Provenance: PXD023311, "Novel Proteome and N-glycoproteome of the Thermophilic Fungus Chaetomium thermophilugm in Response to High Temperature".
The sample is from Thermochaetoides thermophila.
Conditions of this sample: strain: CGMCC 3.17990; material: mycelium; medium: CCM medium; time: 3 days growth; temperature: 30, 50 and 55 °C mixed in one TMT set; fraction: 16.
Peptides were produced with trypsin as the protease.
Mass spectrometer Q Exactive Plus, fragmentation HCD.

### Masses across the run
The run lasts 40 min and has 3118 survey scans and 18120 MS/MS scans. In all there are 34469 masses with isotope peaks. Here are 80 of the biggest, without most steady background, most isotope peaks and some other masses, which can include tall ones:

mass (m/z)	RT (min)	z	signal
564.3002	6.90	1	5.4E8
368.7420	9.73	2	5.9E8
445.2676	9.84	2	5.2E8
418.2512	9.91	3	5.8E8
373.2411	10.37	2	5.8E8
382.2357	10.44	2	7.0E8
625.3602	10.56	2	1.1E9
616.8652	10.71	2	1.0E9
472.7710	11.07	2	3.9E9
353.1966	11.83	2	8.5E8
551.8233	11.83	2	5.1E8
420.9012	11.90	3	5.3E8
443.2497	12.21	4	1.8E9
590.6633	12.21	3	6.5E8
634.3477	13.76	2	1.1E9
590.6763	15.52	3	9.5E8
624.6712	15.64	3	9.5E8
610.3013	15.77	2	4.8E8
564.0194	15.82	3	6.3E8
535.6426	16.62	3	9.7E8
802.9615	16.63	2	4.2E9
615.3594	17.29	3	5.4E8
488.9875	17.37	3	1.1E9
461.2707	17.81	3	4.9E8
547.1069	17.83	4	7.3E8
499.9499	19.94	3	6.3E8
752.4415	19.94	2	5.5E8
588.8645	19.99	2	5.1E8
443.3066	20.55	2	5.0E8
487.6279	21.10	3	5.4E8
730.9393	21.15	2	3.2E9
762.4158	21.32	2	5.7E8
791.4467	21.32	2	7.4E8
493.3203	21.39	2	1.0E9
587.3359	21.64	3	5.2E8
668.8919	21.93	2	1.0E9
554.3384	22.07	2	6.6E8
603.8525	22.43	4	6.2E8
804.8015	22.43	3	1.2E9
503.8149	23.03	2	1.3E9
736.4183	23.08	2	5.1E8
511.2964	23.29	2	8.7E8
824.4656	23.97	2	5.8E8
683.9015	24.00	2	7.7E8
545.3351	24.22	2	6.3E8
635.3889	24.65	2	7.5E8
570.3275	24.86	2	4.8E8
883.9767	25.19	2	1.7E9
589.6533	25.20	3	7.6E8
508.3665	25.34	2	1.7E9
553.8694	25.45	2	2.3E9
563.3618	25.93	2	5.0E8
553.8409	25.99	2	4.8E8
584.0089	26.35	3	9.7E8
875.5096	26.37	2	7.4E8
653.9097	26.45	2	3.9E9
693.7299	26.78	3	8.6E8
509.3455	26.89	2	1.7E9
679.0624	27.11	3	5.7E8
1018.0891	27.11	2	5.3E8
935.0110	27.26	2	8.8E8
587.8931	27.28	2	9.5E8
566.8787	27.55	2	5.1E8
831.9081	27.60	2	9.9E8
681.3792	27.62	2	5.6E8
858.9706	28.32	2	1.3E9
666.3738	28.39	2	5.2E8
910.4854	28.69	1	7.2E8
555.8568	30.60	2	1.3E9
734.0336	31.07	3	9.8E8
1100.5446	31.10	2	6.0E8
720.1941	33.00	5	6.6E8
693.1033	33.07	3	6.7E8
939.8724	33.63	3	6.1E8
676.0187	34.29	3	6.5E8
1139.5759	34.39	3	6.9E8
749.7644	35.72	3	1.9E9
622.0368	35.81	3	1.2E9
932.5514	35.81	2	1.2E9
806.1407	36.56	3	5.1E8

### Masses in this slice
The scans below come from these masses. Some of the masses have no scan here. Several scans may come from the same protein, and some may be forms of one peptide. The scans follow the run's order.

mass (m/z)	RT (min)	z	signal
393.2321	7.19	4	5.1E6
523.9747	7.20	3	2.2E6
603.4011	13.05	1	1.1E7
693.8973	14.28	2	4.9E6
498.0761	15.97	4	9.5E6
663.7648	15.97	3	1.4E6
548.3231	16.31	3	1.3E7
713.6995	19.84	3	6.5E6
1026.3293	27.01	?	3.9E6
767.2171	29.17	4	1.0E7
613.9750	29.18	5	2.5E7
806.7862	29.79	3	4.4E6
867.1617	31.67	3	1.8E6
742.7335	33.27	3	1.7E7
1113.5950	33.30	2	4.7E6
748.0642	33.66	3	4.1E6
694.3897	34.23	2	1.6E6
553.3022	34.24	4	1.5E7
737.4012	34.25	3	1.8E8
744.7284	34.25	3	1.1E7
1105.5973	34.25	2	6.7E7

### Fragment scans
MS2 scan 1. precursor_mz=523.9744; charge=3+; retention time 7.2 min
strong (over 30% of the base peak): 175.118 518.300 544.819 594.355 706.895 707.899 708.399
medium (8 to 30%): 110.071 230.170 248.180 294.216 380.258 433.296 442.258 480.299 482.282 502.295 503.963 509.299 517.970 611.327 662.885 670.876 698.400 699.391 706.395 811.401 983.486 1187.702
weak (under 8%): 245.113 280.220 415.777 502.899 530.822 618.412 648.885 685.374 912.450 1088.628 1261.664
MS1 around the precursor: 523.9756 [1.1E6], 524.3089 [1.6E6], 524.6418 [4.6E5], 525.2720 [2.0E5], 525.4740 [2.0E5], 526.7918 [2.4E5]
Peptide call: (tmt)-K(tmt)ATAEEVHAR
Certainty: 0.99
Protein: Zinc finger domain-containing protein (CTHT_0035280, G0S6R0, Chaetomium thermophilum)
Marked peaks:
- y1+, 175.118
- y4+, 482.282
- y5+, 611.327
- y7+, 811.401
- y8+, 912.450
- y9+, 983.486
- b1++, 294.216
- b3++, 380.258
- b4++, 415.777
- b5++, 480.299
- b6+, 1088.628
- b6++, 544.819
- b7+, 1187.702
- b7++, 594.355
- b8++, 662.885
- b9++, 698.400
- parent-H2O+++, 517.970
- parent-NH3+++, 518.300
- H immonium, 110.071
- whole tag, 230.170

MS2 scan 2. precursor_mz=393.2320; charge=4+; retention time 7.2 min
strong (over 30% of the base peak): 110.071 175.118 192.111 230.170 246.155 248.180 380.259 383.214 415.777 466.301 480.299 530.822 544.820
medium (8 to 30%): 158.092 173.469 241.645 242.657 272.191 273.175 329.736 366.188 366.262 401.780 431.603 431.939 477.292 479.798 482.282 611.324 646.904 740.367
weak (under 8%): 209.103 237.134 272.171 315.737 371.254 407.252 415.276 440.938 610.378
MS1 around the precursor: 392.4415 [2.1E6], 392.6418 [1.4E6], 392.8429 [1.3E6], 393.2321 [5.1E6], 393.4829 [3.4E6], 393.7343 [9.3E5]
Same neutral mass as scan 1, in a different charge state and at about the same time. Recurring here: scan 1's b3++, b4++, b5++, b6++, y1+, y4+ and y5+.
Peptide call: (tmt)-K(tmt)ATAEEVHAR
Certainty: 0.99
Protein: Zinc finger domain-containing protein (CTHT_0035280, G0S6R0, Chaetomium thermophilum)
Marked peaks:
- y1+, 175.118
- y2+, 246.155
- y3+, 383.214
- y3++, 192.111
- y4+, 482.282
- y4++, 241.645
- y5+, 611.324
- y6+, 740.367
- b2++, 329.736
- b3++, 380.259
- b4++, 415.777
- b5++, 480.299
- b6++, 544.820
- y1-NH3+, 158.092
- y3-NH3+, 366.188
- b3-H2O++, 371.254
- internal HA, 209.103
- internal VH, 237.134
- H immonium, 110.071
- whole tag, 230.170

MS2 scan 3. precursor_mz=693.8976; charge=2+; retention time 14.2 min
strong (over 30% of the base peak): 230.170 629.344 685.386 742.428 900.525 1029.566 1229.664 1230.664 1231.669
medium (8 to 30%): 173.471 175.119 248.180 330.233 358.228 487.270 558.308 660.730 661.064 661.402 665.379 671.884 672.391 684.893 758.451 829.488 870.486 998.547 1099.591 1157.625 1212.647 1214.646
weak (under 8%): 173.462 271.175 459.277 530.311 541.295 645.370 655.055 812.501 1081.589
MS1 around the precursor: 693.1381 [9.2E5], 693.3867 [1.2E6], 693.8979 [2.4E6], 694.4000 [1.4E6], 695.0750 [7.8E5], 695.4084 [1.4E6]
Peptide call: (tmt)-QEAALQQTIR
Certainty: 0.99
Protein: Structural maintenance of chromosomes protein (CTHT_0033000, G0S5H7, Chaetomium thermophilum)
Marked peaks:
- y1+, 175.119
- y5+, 645.370
- y6+, 758.451
- y7+, 829.488
- y8+, 900.525
- y9+, 1029.566
- b1+, 358.228
- b2+, 487.270
- b3+, 558.308
- b4+, 629.344
- b5+, 742.428
- b6+, 870.486
- b7+, 998.547
- b8+, 1099.591
- y2-NH3+, 271.175
- b8-H2O+, 1081.589
- a1+, 330.233
- a2+, 459.277
- a3+, 530.311
- parent-H2O++, 684.893
- parent-NH3++, 685.386
- whole tag, 230.170

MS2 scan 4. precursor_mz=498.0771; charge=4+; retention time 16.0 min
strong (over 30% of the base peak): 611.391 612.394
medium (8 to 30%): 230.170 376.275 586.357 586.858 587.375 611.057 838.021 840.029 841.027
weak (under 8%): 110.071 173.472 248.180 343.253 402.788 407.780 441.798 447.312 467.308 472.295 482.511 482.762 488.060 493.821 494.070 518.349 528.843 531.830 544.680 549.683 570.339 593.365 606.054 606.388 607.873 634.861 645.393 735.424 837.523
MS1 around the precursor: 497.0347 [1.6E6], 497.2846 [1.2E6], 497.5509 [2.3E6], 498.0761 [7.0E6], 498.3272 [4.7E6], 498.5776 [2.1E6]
Peptide call: (tmt)-LK(tmt)NLEEAK(tmt)K(tmt)
Certainty: 0.90
Protein: asparagine--tRNA ligase (CTHT_0069950, G0SHG6, Chaetomium thermophilum)
Marked peaks:
- y1+, 376.275
- y3++, 402.788
- y4++, 467.308
- y5++, 531.830
- y7++, 645.393
- y8+++, 549.683
- b1+, 343.253
- b3++, 407.780
- b5++, 528.843
- b6++, 593.365
- parent-NH3++++, 493.821
- whole tag, 230.170
- parent-NH3++++ M+1, 494.070

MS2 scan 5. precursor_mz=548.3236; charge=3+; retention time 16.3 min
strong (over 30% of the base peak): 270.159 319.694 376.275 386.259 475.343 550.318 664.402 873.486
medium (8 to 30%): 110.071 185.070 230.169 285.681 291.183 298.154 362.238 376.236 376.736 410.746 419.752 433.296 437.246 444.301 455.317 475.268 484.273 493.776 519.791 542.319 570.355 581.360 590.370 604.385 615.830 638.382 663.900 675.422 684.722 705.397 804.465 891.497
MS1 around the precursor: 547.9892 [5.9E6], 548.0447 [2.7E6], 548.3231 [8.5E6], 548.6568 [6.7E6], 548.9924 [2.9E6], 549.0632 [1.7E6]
Peptide call: (tmt)-TLHGLSEAEVK(tmt) isolated at M+1
Certainty: 0.99
Protein: Inositol or phosphatidylinositol phosphatase-like protein (CTHT_0007930, G0RZX1, Chaetomium thermophilum)
Marked peaks:
- y1+, 376.275
- y2+, 475.343
- y3+, 604.385
- y4+, 675.422
- y5+, 804.465
- y6+, 891.497
- b2+, 444.301
- b3+, 581.360
- b3++, 291.183
- b4+, 638.382
- b4++, 319.694
- b5++, 376.236
- b6++, 419.752
- b7++, 484.273
- b8++, 519.791
- y6-H2O+, 873.486
- y6-H2O++, 437.246
- b6-H2O++, 410.746
- b7-H2O++, 475.268
- parent-NH3+++, 542.319
- H immonium, 110.071
- whole tag, 230.169
- b5++ M+1, 376.736

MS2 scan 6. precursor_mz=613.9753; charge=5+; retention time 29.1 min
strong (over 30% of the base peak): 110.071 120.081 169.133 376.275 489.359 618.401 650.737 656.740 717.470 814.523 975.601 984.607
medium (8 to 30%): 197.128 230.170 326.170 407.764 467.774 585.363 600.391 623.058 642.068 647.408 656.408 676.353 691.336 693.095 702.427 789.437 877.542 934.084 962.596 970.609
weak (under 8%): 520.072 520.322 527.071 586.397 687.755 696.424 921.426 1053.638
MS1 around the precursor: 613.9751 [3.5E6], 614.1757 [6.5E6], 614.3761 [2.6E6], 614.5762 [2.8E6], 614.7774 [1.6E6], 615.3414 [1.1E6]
Peptide call: (tmt)-K(tmt)MTDIINRPILLTHFPVEIK(tmt)
Certainty: 0.99
Protein: asparagine--tRNA ligase (CTHT_0069950, G0SHG6, Chaetomium thermophilum)
Marked peaks:
- y1+, 376.275
- y2+, 489.359
- y3+, 618.401
- y4+, 717.470
- y5+, 814.523
- y5++, 407.764
- b4++, 467.774
- b11++, 877.542
- b11+++, 585.363
- b12++, 934.084
- b12+++, 623.058
- b13++, 984.607
- b13+++, 656.740
- b14+++, 702.427
- y3-H2O+, 600.391
- b13-H2O++, 975.601
- internal PV-CO, 169.133
- internal PV, 197.128
- internal PVE, 326.170
- H immonium, 110.071
- F immonium, 120.081
- whole tag, 230.170

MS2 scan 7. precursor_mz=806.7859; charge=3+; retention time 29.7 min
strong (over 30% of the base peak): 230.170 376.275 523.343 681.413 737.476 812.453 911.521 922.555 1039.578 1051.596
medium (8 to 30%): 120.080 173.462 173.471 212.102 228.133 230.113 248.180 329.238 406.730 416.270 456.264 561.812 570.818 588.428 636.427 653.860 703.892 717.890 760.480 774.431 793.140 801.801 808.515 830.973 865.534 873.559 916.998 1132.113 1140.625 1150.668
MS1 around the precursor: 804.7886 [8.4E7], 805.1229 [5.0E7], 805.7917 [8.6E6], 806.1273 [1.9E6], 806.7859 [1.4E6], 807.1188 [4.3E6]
Peptide call: (tmt)-VSPPAMVQTQVEGGATLFK(tmt)
Certainty: 0.99
Protein: asparagine--tRNA ligase (CTHT_0069950, G0SHG6, Chaetomium thermophilum)
Marked peaks:
- y1+, 376.275
- y2+, 523.343
- y3+, 636.427
- y4+, 737.476
- y5+, 808.515
- y6+, 865.534
- y7+, 922.555
- y8+, 1051.596
- y9+, 1150.668
- b1+, 329.238
- b2+, 416.270
- b5+, 681.413
- b6+, 812.453
- b7+, 911.521
- b8+, 1039.578
- b9+, 1140.625
- internal QT-H2O, 212.102
- internal VQ, 228.133
- internal QT, 230.113
- F immonium, 120.080
- whole tag, 230.170

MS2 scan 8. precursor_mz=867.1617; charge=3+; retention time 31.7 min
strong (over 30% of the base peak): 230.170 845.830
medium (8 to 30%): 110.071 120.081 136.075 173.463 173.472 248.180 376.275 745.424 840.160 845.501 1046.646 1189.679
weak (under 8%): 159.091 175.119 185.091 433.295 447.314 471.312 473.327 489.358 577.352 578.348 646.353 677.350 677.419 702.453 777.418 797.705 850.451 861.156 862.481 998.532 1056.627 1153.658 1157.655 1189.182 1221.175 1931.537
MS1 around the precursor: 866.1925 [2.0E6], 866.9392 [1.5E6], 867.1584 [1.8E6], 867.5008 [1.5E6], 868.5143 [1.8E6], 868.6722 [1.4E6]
Peptide call: (tmt)-AASFVM(ox)QSEK(tmt)PFEALLK(tmt)
Certainty: 0.90
Protein: UDP-glucose-glycoprotein glucosyltransferase-like protein (CTHT_0048990, G0SB58, Chaetomium thermophilum)
Marked peaks:
- y1+, 376.275
- y2+, 489.358
- y7+, 1046.646
- y8++, 702.453
- b10++, 777.418
- parent-CH4SO+++, 845.830
- parent-H2O+++, 861.156
- F immonium, 120.081
- whole tag, 230.170

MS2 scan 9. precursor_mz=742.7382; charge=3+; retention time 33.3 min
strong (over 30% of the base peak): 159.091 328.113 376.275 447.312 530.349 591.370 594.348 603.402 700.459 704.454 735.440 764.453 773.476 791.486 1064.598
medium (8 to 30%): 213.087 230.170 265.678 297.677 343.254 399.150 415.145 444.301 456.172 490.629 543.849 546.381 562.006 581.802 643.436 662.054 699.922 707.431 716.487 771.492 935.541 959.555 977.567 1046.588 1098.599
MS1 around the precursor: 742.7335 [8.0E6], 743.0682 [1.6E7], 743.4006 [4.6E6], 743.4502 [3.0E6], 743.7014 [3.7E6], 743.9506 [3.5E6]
Peptide call: (tmt)-ITFLSWSPDDAGIM(ox)AK(tmt)
Certainty: 0.90
Protein: Cofilin (CTHT_0006070, G0RYB2, Chaetomium thermophilum)
Marked peaks:
- y1+, 376.275
- y2+, 447.312
- y3+, 594.348
- y3++, 297.677
- y4+, 707.431
- y5+, 764.453
- y9++, 581.802
- b1+, 343.254
- b2+, 444.301
- b3+, 591.370
- b4+, 704.454
- b5+, 791.486
- b6+, 977.567
- b7+, 1064.598
- y3-CH4SO+, 530.349
- y3-CH4SO++, 265.678
- y4-CH4SO+, 643.436
- y5-CH4SO+, 700.459
- y6-CH4SO+, 771.492
- y9-CH4SO+, 1098.599
- b5-H2O+, 773.476
- b6-H2O+, 959.555
- b7-H2O+, 1046.588
- internal PD, 213.087
- internal PDD, 328.113
- internal PDDA, 399.150
- internal SPDD, 415.145
- internal PDDAG, 456.172
- W immonium, 159.091
- whole tag, 230.170

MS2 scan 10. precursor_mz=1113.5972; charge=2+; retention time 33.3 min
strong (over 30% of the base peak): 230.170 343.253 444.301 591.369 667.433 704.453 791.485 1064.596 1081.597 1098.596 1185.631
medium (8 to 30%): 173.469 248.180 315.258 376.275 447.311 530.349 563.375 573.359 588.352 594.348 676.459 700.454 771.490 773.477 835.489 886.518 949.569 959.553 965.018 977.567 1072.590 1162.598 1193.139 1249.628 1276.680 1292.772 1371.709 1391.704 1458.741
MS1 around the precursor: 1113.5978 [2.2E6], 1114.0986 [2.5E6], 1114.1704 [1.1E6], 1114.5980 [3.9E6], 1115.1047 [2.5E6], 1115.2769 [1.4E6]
The same neutral mass as scan 9, in a different charge state and at about the same time. Recurring here: that scan's b3+, b4+, b5+, b6+, b7+, y1+, y2+ and y3+.
Peptide call: (tmt)-ITFLSWSPDDAGIM(ox)AK(tmt)
Certainty: 0.99
Protein: Cofilin (CTHT_0006070, G0RYB2, Chaetomium thermophilum)
Marked peaks:
- y1+, 376.275
- y2+, 447.311
- y3+, 594.348
- y6+, 835.489
- y9+, 1162.598
- y10+, 1249.628
- b1+, 343.253
- b2+, 444.301
- b3+, 591.369
- b4+, 704.453
- b5+, 791.485
- b6+, 977.567
- b7+, 1064.596
- b9+, 1276.680
- b10+, 1391.704
- y3-CH4SO+, 530.349
- y5-CH4SO+, 700.454
- y6-CH4SO+, 771.490
- y7-CH4SO+, 886.518
- y9-CH4SO+, 1098.596
- y10-CH4SO+, 1185.631
- y11-CH4SO+, 1371.709
- y12-CH4SO+, 1458.741
- b3-H2O+, 573.359
- b5-H2O+, 773.477
- b6-H2O+, 959.553
- a1+, 315.258
- a3+, 563.375
- a4+, 676.459
- a6+, 949.569
- parent-CH4SO++, 1081.597
- whole tag, 230.170

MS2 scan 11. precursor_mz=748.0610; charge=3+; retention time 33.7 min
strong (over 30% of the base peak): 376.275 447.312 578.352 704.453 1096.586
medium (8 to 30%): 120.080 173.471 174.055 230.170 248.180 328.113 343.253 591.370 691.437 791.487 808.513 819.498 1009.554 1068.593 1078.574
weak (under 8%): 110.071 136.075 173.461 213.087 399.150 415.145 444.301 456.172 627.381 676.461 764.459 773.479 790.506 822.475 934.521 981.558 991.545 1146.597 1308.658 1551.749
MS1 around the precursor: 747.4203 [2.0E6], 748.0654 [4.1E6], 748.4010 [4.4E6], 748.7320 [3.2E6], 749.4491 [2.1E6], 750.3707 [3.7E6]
Compared with scan 9, this peptide measures about 15.97 Da heavier. Shared peaks include that scan's b1+, b2+, b3+, b4+, b5+, y1+ and y2+.
Peptide call: (tmt)-ITFLSW(diox)SPDDAGIMAK(tmt)
Certainty: 0.90
Protein: Cofilin (CTHT_0006070, G0RYB2, Chaetomium thermophilum)
Marked peaks:
- y1+, 376.275
- y2+, 447.312
- y3+, 578.352
- y4+, 691.437
- y6+, 819.498
- y7+, 934.521
- y9+, 1146.597
- b1+, 343.253
- b2+, 444.301
- b3+, 591.370
- b4+, 704.453
- b5+, 791.487
- b6+, 1009.554
- b7+, 1096.586
- b9+, 1308.658
- b12+, 1551.749
- b5-H2O+, 773.479
- b6-H2O+, 991.545
- b7-H2O+, 1078.574
- a4+, 676.461
- a6+, 981.558
- a7+, 1068.593
- internal PD, 213.087
- internal PDD, 328.113
- internal PDDA, 399.150
- internal SPDD, 415.145
- internal PDDAG, 456.172
- F immonium, 120.080
- whole tag, 230.170

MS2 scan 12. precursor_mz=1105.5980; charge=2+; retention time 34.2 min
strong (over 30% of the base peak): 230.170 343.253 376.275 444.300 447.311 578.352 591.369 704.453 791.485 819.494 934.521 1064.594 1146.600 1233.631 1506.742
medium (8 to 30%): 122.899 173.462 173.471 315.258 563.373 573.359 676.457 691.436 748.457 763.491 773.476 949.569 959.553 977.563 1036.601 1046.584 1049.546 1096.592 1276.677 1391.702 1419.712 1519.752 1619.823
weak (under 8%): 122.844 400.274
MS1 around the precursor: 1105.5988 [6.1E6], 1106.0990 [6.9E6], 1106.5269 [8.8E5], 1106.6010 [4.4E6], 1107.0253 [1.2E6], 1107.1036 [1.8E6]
Against scan 10, this peptide measures about 16.00 Da lighter. The peaks in common include that scan's b4+, b5+, b6+, b7+, b9+, b10+, y1+ and y2+. Shifted by that mass: scan 10's y3+ to 578.352, y6+ to 819.494, y9+ to 1146.600, y10+ to 1233.631.
Peptide call: (tmt)-ITFLSWSPDDAGIMAK(tmt)
Certainty: 0.99
Protein: Cofilin (CTHT_0006070, G0RYB2, Chaetomium thermophilum)
Marked peaks:
- y1+, 376.275
- y2+, 447.311
- y3+, 578.352
- y4+, 691.436
- y5+, 748.457
- y6+, 819.494
- y7+, 934.521
- y8+, 1049.546
- y9+, 1146.600
- y10+, 1233.631
- y11+, 1419.712
- y12+, 1506.742
- y13+, 1619.823
- b1+, 343.253
- b2+, 444.300
- b3+, 591.369
- b4+, 704.453
- b5+, 791.485
- b6+, 977.563
- b7+, 1064.594
- b9+, 1276.677
- b10+, 1391.702
- b12+, 1519.752
- b3-H2O+, 573.359
- b5-H2O+, 773.476
- b6-H2O+, 959.553
- b7-H2O+, 1046.584
- a1+, 315.258
- a3+, 563.373
- a4+, 676.457
- a5+, 763.491
- a6+, 949.569
- a7+, 1036.601
- parent-H2O++, 1096.592
- whole tag, 230.170

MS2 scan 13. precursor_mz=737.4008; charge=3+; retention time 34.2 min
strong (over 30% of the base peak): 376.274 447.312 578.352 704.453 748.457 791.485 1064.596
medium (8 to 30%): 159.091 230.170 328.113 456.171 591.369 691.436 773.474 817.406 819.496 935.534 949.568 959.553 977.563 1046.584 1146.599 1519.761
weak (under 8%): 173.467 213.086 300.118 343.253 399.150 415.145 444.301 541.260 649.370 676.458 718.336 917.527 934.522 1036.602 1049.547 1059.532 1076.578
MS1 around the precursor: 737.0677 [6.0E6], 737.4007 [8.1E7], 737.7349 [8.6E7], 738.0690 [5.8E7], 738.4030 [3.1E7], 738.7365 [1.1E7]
Same neutral mass as scan 12, at another charge and at about the same time. The peaks in common include scan 12's y2+, y3+, y4+, y5+, y6+, y7+, y8+ and y9+.
Peptide call: (tmt)-ITFLSWSPDDAGIMAK(tmt)
Certainty: 0.99
Protein: Cofilin (CTHT_0006070, G0RYB2, Chaetomium thermophilum)
Marked peaks:
- y1+, 376.274
- y2+, 447.312
- y3+, 578.352
- y4+, 691.436
- y5+, 748.457
- y6+, 819.496
- y7+, 934.522
- y8+, 1049.547
- y9+, 1146.599
- b1+, 343.253
- b2+, 444.301
- b3+, 591.369
- b4+, 704.453
- b5+, 791.485
- b6+, 977.563
- b7+, 1064.596
- b12+, 1519.761
- b5-H2O+, 773.474
- b6-H2O+, 959.553
- b7-H2O+, 1046.584
- a4+, 676.458
- a6+, 949.568
- a7+, 1036.602
- internal PD, 213.086
- internal SPD, 300.118
- internal PDD, 328.113
- internal PDDA, 399.150
- internal SPDD, 415.145
- internal PDDAG, 456.171
- W immonium, 159.091
- whole tag, 230.170

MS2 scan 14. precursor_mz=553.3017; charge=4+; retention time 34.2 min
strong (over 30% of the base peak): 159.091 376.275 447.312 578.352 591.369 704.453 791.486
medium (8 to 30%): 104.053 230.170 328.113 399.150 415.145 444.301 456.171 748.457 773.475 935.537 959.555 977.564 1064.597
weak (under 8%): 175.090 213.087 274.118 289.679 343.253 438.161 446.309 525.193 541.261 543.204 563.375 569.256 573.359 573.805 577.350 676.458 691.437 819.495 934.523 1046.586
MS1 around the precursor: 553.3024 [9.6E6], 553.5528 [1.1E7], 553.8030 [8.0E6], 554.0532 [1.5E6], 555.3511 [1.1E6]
The same neutral mass as scan 13, in a different charge state and at about the same time. Recurring here: that scan's b7+, y1+, y2+, y3+, y4+, y5+, y6+ and y7+.
Peptide call: (tmt)-ITFLSWSPDDAGIMAK(tmt)
Certainty: 0.99
Protein: Cofilin (CTHT_0006070, G0RYB2, Chaetomium thermophilum)
Marked peaks:
- y1+, 376.275
- y2+, 447.312
- y3+, 578.352
- y3++, 289.679
- y4+, 691.437
- y5+, 748.457
- y6+, 819.495
- y7+, 934.523
- y9++, 573.805
- b1+, 343.253
- b2+, 444.301
- b3+, 591.369
- b4+, 704.453
- b5+, 791.486
- b6+, 977.564
- b7+, 1064.597
- b3-H2O+, 573.359
- b5-H2O+, 773.475
- b6-H2O+, 959.555
- b7-H2O+, 1046.586
- a3+, 563.375
- a4+, 676.458
- internal PD, 213.087
- internal SW, 274.118
- internal PDD, 328.113
- internal PDDA, 399.150
- internal SPDD, 415.145
- internal PDDAG, 456.171
- internal PDDAGI, 569.256
- M immonium, 104.053
- W immonium, 159.091
- whole tag, 230.170

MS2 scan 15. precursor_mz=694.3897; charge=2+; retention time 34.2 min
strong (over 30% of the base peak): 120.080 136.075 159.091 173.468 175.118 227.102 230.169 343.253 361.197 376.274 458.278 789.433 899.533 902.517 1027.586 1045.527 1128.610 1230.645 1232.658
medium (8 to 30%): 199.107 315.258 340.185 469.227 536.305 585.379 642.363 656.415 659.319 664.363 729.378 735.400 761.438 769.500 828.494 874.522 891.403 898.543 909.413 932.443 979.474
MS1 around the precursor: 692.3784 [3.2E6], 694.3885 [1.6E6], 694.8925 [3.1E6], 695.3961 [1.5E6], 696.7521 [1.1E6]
Peptide call: (tmt)-ILEAIEEWR
Certainty: 0.99
Protein: Putative ADP-ribosylation factor-binding protein (CTHT_0017470, G0S2J7, Chaetomium thermophilum)
Marked peaks:
- y1+, 175.118
- y2+, 361.197
- y7+, 932.443
- y8+, 1045.527
- b1+, 343.253
- b3+, 585.379
- b4+, 656.415
- b5+, 769.500
- b6+, 898.543
- b7+, 1027.586
- a1+, 315.258
- W immonium, 159.091
- whole tag, 230.169

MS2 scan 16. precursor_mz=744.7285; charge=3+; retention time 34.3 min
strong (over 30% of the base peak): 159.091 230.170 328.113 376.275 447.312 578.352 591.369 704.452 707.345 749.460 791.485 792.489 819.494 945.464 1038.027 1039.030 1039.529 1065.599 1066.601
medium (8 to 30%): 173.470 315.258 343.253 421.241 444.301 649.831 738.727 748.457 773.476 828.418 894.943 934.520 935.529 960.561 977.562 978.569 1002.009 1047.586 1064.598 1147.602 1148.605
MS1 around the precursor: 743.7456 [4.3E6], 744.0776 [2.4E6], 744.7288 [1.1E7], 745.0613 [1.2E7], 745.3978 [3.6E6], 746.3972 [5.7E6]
Compared with scan 12, this peptide measures about 21.98 Da heavier. Recurring here: that scan's b6+, b7+, y1+, y2+, y3+, y5+, y6+ and y7+.
Peptide call: (tmt)-ITFLSWSPDDAGIMAK(tmt) and a sodium ion in place of a proton (+21.982 Da), position not fixed by the fragments
Certainty: 0.90
Protein: Cofilin (CTHT_0006070, G0RYB2, Chaetomium thermophilum)
Marked peaks:
- y1+, 376.275
- y2+, 447.312
- y3+, 578.352
- y5+, 748.457
- y6+, 819.494
- y7+, 934.520
- y14++, 894.943
- y15++, 945.464
- b1+, 343.253
- b2+, 444.301
- b3+, 591.369
- b4+, 704.452
- b5+, 791.485
- b6+, 977.562
- b7+, 1064.598
- b5-H2O+, 773.476
- a1+, 315.258
- parent-H2O+++, 738.727
- W immonium, 159.091
- whole tag, 230.170
- b5+ M+1, 792.489
- y7+ M+1, 935.529

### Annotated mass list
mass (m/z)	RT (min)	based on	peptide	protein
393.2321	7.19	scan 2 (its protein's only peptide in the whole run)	(tmt)-K(tmt)ATAEEVHAR	Zinc finger domain-containing protein (G0S6R0) (rests on one peptide)
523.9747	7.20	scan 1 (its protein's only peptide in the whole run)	(tmt)-K(tmt)ATAEEVHAR	Zinc finger domain-containing protein (G0S6R0) (rests on one peptide)
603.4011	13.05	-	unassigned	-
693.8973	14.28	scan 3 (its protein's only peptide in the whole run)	(tmt)-QEAALQQTIR	Structural maintenance of chromosomes protein (G0S5H7) (rests on one peptide)
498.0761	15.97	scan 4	(tmt)-LK(tmt)NLEEAK(tmt)K(tmt)	asparagine--tRNA ligase (G0SHG6)
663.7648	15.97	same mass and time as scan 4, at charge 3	(tmt)-LK(tmt)NLEEAK(tmt)K(tmt)	asparagine--tRNA ligase (G0SHG6)
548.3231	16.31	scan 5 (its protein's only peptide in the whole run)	(tmt)-TLHGLSEAEVK(tmt) isolated at M+1	Inositol or phosphatidylinositol phosphatase-like protein (G0RZX1) (rests on one peptide)
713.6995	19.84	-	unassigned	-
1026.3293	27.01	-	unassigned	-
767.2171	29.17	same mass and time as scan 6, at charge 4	(tmt)-K(tmt)MTDIINRPILLTHFPVEIK(tmt)	asparagine--tRNA ligase (G0SHG6)
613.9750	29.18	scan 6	(tmt)-K(tmt)MTDIINRPILLTHFPVEIK(tmt)	asparagine--tRNA ligase (G0SHG6)
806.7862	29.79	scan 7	(tmt)-VSPPAMVQTQVEGGATLFK(tmt)	asparagine--tRNA ligase (G0SHG6)
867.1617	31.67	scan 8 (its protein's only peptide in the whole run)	(tmt)-AASFVM(ox)QSEK(tmt)PFEALLK(tmt)	UDP-glucose-glycoprotein glucosyltransferase-like protein (G0SB58) (rests on one peptide)
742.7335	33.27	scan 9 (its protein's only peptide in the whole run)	(tmt)-ITFLSWSPDDAGIM(ox)AK(tmt)	Cofilin (G0RYB2) (rests on one peptide)
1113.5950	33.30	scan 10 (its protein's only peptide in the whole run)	(tmt)-ITFLSWSPDDAGIM(ox)AK(tmt)	Cofilin (G0RYB2) (rests on one peptide)
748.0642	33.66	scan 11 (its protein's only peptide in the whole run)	(tmt)-ITFLSW(diox)SPDDAGIMAK(tmt)	Cofilin (G0RYB2) (rests on one peptide)
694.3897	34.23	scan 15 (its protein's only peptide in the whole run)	(tmt)-ILEAIEEWR	Putative ADP-ribosylation factor-binding protein (G0S2J7) (rests on one peptide)
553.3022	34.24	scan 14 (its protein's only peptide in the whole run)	(tmt)-ITFLSWSPDDAGIMAK(tmt)	Cofilin (G0RYB2) (rests on one peptide)
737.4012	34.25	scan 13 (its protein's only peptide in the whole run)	(tmt)-ITFLSWSPDDAGIMAK(tmt)	Cofilin (G0RYB2) (rests on one peptide)
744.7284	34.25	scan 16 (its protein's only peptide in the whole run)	(tmt)-ITFLSWSPDDAGIMAK(tmt) with a sodium ion in place of a proton (+21.982 Da) (unlocalised)	Cofilin (G0RYB2) (rests on one peptide)
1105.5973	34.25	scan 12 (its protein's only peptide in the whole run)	(tmt)-ITFLSWSPDDAGIMAK(tmt)	Cofilin (G0RYB2) (rests on one peptide)

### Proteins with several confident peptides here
- Scans 4, 6 and 7: 3 peptides of asparagine--tRNA ligase (CTHT_0069950, G0SHG6, Chaetomium thermophilum). These scans cover residues 117-125, 304-322 and 465-484 of its 587 residues.